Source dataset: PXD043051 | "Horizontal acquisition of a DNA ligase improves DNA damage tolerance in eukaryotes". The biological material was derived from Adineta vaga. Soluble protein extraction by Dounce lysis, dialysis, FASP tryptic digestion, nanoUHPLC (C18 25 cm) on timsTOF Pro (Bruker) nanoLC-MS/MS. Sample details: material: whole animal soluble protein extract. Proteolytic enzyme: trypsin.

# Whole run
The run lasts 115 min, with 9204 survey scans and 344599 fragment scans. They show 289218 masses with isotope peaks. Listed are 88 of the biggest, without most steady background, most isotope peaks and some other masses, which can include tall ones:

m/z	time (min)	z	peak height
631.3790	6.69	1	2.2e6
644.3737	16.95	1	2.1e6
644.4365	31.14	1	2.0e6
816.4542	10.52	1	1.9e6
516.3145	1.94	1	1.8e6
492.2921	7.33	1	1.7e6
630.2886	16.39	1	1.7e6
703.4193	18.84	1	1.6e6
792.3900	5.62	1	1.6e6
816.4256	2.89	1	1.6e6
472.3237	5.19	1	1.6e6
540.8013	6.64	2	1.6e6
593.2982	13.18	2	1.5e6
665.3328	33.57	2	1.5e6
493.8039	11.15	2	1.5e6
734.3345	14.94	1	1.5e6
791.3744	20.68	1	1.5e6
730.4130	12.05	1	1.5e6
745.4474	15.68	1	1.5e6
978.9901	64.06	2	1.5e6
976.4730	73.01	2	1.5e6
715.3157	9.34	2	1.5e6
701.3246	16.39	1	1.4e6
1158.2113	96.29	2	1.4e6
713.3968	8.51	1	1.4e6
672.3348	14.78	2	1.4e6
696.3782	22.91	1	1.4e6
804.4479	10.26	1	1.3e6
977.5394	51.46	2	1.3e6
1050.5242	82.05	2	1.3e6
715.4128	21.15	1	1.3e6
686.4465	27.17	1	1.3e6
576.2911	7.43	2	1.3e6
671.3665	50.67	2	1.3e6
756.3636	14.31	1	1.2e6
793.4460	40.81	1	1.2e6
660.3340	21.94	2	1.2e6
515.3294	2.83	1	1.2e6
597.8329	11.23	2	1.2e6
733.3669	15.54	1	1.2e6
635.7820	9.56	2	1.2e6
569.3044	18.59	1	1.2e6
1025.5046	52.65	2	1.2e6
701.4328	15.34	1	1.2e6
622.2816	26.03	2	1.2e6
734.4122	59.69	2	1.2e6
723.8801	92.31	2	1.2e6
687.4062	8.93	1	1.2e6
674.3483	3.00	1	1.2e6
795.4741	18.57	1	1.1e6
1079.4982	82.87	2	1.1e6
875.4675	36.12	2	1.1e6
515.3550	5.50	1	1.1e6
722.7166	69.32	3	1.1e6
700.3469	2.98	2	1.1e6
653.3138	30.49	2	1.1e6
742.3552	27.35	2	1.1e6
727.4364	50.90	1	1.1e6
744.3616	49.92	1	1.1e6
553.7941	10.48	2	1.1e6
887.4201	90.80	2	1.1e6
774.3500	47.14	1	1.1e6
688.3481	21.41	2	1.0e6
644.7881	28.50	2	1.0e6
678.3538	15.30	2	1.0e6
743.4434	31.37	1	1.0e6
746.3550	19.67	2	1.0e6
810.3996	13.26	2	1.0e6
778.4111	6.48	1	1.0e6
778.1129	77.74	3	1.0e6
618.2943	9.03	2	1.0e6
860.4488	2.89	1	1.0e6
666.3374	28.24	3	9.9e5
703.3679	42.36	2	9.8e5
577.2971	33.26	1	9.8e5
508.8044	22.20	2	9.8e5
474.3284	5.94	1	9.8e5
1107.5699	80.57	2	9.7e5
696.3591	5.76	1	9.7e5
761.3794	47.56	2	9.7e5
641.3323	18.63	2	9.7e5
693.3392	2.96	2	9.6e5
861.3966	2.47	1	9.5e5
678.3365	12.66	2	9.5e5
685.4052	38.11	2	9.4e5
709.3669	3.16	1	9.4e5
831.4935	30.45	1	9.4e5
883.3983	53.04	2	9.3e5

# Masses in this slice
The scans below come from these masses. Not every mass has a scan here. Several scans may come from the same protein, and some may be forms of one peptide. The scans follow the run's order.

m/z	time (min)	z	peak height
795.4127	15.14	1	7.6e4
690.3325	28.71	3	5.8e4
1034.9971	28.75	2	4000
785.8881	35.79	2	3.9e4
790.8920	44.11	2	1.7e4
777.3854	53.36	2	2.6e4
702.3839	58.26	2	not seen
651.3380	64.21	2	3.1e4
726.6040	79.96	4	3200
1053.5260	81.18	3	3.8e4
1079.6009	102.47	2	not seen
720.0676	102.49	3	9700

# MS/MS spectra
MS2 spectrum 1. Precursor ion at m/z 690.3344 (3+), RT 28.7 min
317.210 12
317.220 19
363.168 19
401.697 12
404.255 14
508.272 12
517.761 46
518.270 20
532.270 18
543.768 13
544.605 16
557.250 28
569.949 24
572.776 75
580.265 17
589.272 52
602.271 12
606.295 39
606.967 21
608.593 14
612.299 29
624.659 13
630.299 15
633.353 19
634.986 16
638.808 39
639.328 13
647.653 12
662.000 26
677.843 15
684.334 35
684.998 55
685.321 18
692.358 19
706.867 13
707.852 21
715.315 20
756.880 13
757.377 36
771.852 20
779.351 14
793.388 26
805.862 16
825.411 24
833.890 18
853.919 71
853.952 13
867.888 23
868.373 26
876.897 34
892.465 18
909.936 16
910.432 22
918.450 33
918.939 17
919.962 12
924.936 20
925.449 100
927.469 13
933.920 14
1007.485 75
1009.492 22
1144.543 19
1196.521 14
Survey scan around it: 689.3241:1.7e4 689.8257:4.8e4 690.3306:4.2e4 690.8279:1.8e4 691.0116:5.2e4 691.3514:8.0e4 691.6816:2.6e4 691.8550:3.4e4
Sequences that fit: {"SFQGHTGPIHDVC[Carbamidomethyl]QTSIGK": "near certain, 99%"}
Explained peaks: 317.220 y3, 363.168 b3, 404.255 y4, 557.250 b5, 572.776 y10^2, 580.265 b11-18^2, 589.272 b11^2, 612.299 y17^3, 630.299 b12-17^2, 633.353 y6, 638.808 b12^2, 677.843 y12^2, 684.334 parent-18^3, 715.315 b7, 756.880 y14^2, 793.388 y7, 825.411 y15^2, 853.919 y16^2, 867.888 b16-18^2, 868.373 b16-17^2, 876.897 b16^2, 892.465 y8, 924.936 b17-17^2, 925.449 b9, 1007.485 y9, 1144.543 y10

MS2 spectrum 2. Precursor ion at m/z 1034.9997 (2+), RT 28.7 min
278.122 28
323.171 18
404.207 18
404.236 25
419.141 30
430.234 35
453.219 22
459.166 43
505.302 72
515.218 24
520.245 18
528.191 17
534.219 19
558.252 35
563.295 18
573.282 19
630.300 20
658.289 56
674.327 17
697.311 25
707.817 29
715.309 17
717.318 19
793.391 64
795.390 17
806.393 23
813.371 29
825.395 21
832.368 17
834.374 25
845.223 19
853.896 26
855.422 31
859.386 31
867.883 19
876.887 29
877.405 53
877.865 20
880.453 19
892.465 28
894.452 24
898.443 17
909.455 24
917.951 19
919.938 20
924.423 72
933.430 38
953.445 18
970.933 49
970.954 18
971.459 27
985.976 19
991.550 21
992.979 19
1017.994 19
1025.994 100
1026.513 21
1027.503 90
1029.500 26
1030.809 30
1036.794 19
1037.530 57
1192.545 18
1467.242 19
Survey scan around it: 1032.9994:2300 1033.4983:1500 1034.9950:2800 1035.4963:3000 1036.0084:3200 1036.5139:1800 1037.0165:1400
The same neutral mass as scan 1, in a different charge state and at about the same time. Shared peaks include scan 1's b7, b16^2, y7, y8 and y15^2.
Sequences that fit: {"SFQGHTGPIHDVC[Carbamidomethyl]QTSIGK": "near certain, 98%"}
Explained peaks: 505.302 y5, 630.300 b12-17^2, 658.289 b6, 697.311 b7-18, 715.309 b7, 793.391 y7, 825.395 y15^2, 867.883 b16-18^2, 876.887 b16^2, 892.465 y8, 917.951 y17^2, 924.423 b17-18^2, 933.430 b17^2, 953.445 b18-17^2, 1025.994 parent-18^2

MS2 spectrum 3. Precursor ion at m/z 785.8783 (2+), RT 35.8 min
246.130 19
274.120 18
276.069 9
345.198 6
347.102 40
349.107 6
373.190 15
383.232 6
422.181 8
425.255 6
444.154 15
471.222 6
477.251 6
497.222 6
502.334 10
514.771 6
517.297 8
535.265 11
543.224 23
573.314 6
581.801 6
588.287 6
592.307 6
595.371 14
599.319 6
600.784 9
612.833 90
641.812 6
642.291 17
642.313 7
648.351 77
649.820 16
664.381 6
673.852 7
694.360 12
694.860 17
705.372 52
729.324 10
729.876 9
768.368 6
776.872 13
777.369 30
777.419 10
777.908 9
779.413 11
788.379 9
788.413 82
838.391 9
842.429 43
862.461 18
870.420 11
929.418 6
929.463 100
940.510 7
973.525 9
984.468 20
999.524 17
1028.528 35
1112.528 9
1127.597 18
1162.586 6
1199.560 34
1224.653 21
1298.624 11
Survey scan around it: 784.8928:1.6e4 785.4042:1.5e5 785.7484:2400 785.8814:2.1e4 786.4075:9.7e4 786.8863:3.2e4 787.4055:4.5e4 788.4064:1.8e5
Sequences that fit: {"C[Carbamidomethyl]DAPVVSHGLLC[Carbamidomethyl]SR": "near certain, 99%"}
Explained peaks: 274.120 int(LC[Carbamidomethyl]), 347.102 b3, 383.232 int(PVVS), 422.181 y3, 444.154 b4, 514.771 y9^2, 535.265 y4, 543.224 b5, 612.833 y11^2, 642.291 b6, 648.351 y5, 705.372 y6, 729.324 b7, 776.872 parent-18^2, 777.369 parent-17^2, 842.429 y7, 929.463 y8, 1028.528 y9, 1127.597 y10, 1224.653 y11

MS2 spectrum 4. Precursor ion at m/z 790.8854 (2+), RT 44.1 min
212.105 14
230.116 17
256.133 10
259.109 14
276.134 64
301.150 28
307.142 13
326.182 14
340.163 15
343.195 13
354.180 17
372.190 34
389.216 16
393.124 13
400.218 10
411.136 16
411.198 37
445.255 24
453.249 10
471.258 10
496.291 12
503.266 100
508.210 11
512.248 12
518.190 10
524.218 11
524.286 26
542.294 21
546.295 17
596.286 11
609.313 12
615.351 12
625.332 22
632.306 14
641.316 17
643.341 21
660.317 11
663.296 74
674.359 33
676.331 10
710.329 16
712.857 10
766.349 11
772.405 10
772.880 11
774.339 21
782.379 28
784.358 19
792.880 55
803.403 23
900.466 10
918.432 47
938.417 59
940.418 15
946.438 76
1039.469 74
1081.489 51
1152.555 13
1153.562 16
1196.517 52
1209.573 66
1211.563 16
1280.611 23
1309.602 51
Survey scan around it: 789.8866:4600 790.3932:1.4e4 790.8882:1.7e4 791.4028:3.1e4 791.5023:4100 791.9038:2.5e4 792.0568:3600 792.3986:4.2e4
Sequences that fit: {"GTAAAGLTFQC[Carbamidomethyl]PVC[Carbamidomethyl]K": "near certain, 99%"}
Explained peaks: 212.105 b3-18, 230.116 b3, 276.134 int(FQ), 301.150 b4, 307.142 y2, 343.195 int(AGLT), 354.180 b5-18, 372.190 b5, 411.198 b6-18, 503.266 y4, 524.286 b7-18, 542.294 b7, 596.286 y10-18^2, 615.351 a8, 625.332 b8-18, 643.341 b8, 663.296 y5, 676.331 y12^2, 772.405 b9-18, 900.466 b10-18, 938.417 y7, 1039.469 y8, 1152.555 y9, 1153.562 y9 13C, 1209.573 y10, 1280.611 y11

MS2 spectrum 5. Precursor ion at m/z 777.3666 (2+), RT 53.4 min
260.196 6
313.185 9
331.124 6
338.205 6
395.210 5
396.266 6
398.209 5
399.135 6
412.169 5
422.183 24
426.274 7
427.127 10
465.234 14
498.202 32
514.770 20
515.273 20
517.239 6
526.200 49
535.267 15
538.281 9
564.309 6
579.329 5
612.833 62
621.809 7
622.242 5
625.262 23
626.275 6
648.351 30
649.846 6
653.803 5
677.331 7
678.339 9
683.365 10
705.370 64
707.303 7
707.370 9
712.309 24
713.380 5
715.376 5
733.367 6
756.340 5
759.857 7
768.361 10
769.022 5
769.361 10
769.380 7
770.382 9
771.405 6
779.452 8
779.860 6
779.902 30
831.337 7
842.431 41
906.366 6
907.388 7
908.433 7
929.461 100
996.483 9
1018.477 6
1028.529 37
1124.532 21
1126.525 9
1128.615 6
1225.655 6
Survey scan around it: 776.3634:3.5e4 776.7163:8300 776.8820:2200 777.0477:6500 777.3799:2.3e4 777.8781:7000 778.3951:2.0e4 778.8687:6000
Compared with scan 3, this peptide measures about 17.02 Da lighter. The peaks in common include scan 3's y4, y5, y6, y7, y8, y9, y9^2 and y11^2. Shifted by that mass: scan 3's b4 to 427.127, b5 to 526.200, b6 to 625.262, b7 to 712.309.
Sequences that fit: {"C[Pyro-carbamidomethyl]DAPVVSHGLLC[Carbamidomethyl]SR": "likely, 70%"}
Explained peaks: 399.135 a4, 422.183 y3, 427.127 b4, 465.234 y8^2, 498.202 a5, 514.770 y9^2, 515.273 y9^2 13C, 526.200 b5, 535.267 y4, 564.309 y10^2, 612.833 y11^2, 625.262 b6, 648.351 y5, 705.370 y6, 712.309 b7, 768.361 parent-18^2, 831.337 b8-18, 842.431 y7, 906.366 b9, 929.461 y8, 1028.529 y9

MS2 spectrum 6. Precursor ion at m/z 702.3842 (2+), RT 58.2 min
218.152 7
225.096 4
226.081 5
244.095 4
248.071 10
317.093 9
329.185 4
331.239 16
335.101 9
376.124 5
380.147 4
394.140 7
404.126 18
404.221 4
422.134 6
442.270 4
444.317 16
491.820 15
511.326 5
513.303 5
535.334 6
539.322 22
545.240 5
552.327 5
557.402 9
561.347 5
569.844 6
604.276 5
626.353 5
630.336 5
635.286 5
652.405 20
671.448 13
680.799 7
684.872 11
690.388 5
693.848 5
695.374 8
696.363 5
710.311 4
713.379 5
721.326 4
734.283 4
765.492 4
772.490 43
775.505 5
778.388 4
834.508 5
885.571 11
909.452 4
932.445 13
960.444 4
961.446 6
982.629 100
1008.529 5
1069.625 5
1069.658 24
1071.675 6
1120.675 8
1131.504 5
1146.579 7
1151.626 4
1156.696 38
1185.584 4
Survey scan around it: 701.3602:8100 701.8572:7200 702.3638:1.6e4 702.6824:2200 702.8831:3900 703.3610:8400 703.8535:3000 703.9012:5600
Sequences that fit: {"SC[Carbamidomethyl]SSPITNIILAK": "near certain, 99%"}
Explained peaks: 218.152 y2, 248.071 b2, 317.093 b3-18, 329.185 int(ITN), 331.239 y3, 335.101 b3, 394.140 a4, 404.126 b4-18, 422.134 b4, 442.270 int(ITNI), 444.317 y4, 491.820 y9^2, 535.334 y10^2, 539.322 int(PITNI), 557.402 y5, 569.844 y11-18^2, 652.405 int(PITNII), 671.448 y6, 772.490 y7, 885.571 y8, 932.445 a9, 960.444 b9, 982.629 y9, 1069.658 y10, 1156.696 y11

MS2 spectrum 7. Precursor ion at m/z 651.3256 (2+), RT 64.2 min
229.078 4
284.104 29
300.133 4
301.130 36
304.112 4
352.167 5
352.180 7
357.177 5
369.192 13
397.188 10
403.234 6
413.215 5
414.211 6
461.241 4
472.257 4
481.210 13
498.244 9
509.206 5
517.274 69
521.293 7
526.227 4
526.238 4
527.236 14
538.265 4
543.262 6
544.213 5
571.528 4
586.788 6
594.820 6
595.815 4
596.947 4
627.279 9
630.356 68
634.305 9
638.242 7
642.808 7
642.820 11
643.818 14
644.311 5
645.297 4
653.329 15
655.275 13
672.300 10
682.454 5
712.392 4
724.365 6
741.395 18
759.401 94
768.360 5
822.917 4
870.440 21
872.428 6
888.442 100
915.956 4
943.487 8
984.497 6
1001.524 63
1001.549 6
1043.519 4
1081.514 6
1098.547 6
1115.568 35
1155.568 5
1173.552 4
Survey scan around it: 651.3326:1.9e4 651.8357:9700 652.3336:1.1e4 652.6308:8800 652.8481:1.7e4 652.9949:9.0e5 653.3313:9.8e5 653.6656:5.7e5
Sequences that fit: {"WNIEEINLDR": "near certain, 99%"}
Explained peaks: 284.104 b2-17, 301.130 b2, 357.177 int(NIE), 397.188 b3-17, 403.234 y3, 414.211 b3, 517.274 y4, 526.227 b4-17, 543.262 b4, 630.356 y5, 642.820 parent-17^2, 655.275 b5-17, 672.300 b5, 741.395 y6-18, 759.401 y6, 768.360 b6-17, 870.440 y7-18, 888.442 y7, 984.497 y8-17, 1001.524 y8, 1098.547 y9-17, 1115.568 y9

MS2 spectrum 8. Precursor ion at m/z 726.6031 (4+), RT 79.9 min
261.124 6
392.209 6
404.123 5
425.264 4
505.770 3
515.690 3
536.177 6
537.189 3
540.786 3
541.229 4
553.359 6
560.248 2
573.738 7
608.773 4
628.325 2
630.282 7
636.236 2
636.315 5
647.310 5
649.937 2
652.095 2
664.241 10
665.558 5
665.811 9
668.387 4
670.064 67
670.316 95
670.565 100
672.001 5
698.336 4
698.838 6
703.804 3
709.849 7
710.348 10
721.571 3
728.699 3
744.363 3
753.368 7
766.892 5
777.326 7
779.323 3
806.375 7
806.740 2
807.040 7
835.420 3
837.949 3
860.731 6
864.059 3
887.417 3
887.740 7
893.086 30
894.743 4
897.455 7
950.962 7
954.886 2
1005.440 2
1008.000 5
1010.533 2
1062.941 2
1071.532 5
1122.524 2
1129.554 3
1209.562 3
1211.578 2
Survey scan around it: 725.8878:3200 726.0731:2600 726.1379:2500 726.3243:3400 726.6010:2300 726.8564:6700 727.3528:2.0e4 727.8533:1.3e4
Sequences that fit: {"LIPYC[Carbamidomethyl]DQIM[Oxidation]T[Formyl]HLFGC[Carbamidomethyl]LNDDKLHR": "toss-up, 55%", "LIPYC[Carbamidomethyl]DQIMT[Formyl]H[Oxidation]LFGC[Carbamidomethyl]LNDDKLHR": "long shot, 15%", "[Formyl]-LIPYC[Carbamidomethyl]DQIM[Oxidation]THLFGC[Carbamidomethyl]LNDDKLHR": "long shot, 10%"}
Explained peaks, taking the likeliest candidate: 392.209 y6^2, 425.264 y3, 505.770 y8^2, 553.359 y4, 647.310 b5, 668.387 y5, 672.001 y16^3, 744.363 y12^2, 806.375 y19^3, 860.731 y20^3, 893.086 y21^3, 897.455 y7, 950.962 y15^2, 1010.533 y8, 1071.532 y17^2, 1209.562 y10-18

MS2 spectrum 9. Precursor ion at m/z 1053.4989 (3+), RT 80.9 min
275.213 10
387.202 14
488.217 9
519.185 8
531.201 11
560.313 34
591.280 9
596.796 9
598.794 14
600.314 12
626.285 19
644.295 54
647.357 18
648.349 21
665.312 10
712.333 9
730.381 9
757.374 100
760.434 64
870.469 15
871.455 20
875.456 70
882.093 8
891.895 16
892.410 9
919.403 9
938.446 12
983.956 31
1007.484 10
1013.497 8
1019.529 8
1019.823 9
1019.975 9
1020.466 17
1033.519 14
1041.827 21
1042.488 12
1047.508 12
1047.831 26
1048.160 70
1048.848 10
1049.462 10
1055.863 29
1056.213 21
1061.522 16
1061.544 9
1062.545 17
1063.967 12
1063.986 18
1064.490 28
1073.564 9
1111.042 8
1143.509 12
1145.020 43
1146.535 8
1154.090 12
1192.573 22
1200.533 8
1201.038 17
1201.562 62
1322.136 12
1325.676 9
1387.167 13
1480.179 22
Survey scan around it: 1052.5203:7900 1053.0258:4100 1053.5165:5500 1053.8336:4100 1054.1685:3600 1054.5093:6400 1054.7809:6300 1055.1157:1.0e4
Sequences that fit: unidentified

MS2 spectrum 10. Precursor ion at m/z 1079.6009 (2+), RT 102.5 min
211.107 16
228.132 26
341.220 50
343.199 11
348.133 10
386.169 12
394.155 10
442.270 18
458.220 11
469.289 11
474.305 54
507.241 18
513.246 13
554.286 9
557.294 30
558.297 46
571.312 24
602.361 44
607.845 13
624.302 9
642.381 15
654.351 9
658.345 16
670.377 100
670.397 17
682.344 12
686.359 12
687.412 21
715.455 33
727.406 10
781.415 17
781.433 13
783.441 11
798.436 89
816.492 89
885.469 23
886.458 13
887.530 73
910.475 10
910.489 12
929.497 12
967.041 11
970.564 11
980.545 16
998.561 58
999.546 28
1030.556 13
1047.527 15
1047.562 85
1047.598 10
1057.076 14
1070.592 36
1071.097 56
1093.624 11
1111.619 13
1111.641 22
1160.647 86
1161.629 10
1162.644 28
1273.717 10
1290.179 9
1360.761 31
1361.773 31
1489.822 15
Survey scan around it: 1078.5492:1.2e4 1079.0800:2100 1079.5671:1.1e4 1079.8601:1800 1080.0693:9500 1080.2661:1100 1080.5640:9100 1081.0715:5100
Sequences that fit: {"VQITDLQSLLC[Carbamidomethyl]ATLQSVLR": "near certain, 99%"}
Explained peaks: 211.107 b2-17, 228.132 b2, 341.220 b3, 343.199 int(QIT), 442.270 b4, 474.305 y4, 557.294 b5, 602.361 y5, 642.381 a6, 670.377 b6, 715.455 y6, 781.415 b7-17, 798.436 b7, 816.492 y7, 885.469 b8, 887.530 y8, 970.564 a9, 980.545 b9-18, 998.561 b9, 1047.562 y9, 1070.592 parent-18^2, 1071.097 parent-17^2, 1093.624 b10-18, 1111.641 b10, 1160.647 y10, 1273.717 y11, 1360.761 y12, 1361.773 y12 13C

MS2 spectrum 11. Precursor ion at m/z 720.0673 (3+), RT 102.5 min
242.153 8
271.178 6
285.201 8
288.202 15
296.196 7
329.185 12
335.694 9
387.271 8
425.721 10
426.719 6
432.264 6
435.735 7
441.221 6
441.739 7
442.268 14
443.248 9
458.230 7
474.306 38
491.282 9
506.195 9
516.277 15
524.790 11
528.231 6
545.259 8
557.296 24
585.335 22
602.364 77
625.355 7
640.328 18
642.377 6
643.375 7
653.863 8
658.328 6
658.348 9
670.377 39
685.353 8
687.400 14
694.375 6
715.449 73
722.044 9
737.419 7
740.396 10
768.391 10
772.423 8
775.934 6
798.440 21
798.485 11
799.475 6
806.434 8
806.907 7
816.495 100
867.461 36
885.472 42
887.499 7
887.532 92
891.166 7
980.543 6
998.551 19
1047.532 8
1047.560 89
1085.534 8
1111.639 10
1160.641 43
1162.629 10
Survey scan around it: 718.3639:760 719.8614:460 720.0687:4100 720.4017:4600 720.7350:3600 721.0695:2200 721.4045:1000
The same neutral mass as scan 10, at another charge and at about the same time. Shared peaks include scan 10's b10, y4, y5, y6, y7, y8, y9 and y10.
Sequences that fit: {"VQITDLQSLLC[Carbamidomethyl]ATLQSVLR": "near certain, 99%"}
Explained peaks: 271.178 y2-17, 288.202 y2, 329.185 int(LQS), 387.271 y3, 442.268 b4, 443.248 int(ITDL), 474.306 y4, 557.296 b5, 585.335 y5-17, 602.364 y5, 670.377 b6, 715.449 y6, 798.440 b7, 798.485 y7-18, 799.475 y7-17, 816.495 y7, 867.461 b8-18, 885.472 b8, 887.532 y8, 980.543 b9-18, 998.551 b9, 1047.560 y9, 1111.639 b10, 1160.641 y10

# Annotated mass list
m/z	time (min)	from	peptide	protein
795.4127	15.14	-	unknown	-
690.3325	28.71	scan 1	SFQGHTGPIHDVC[Carbamidomethyl]QTSIGK	Uncharacterized protein (A0A815HIU3)
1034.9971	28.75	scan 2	SFQGHTGPIHDVC[Carbamidomethyl]QTSIGK	Uncharacterized protein (A0A815HIU3)
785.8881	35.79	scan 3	C[Carbamidomethyl]DAPVVSHGLLC[Carbamidomethyl]SR	Uncharacterized protein (A0A815HIU3)
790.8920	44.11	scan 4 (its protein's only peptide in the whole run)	GTAAAGLTFQC[Carbamidomethyl]PVC[Carbamidomethyl]K	Small EDRK-rich factor-like N-terminal domain-containing protein (A0A813RF89) (rests on one peptide)
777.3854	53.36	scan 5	C[Pyro-carbamidomethyl]DAPVVSHGLLC[Carbamidomethyl]SR (uncertain)	Uncharacterized protein (A0A815HIU3), if the peptide is right
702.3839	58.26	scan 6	SC[Carbamidomethyl]SSPITNIILAK	Uncharacterized protein (A0A815HIU3)
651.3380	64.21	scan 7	WNIEEINLDR	Uncharacterized protein (A0A815HIU3)
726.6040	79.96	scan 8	LIPYC[Carbamidomethyl]DQIM[Oxidation]T[Formyl]HLFGC[Carbamidomethyl]LNDDKLHR (uncertain)	Importin N-terminal domain-containing protein (A0A814DQI8), if the peptide is right
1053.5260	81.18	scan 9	unknown	-
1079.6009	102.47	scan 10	VQITDLQSLLC[Carbamidomethyl]ATLQSVLR	Importin N-terminal domain-containing protein (A0A814DQI8)
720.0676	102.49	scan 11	VQITDLQSLLC[Carbamidomethyl]ATLQSVLR	Importin N-terminal domain-containing protein (A0A814DQI8)

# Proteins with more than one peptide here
- Scans 1, 2, 3, 6 and 7: 4 peptides of Uncharacterized protein (EDS130_LOCUS33514, A0A815HIU3, Adineta ricciae). These scans cover residues 44-57, 156-165, 174-192 and 321-333 of its 420 residues. Scan 5 may belong here too.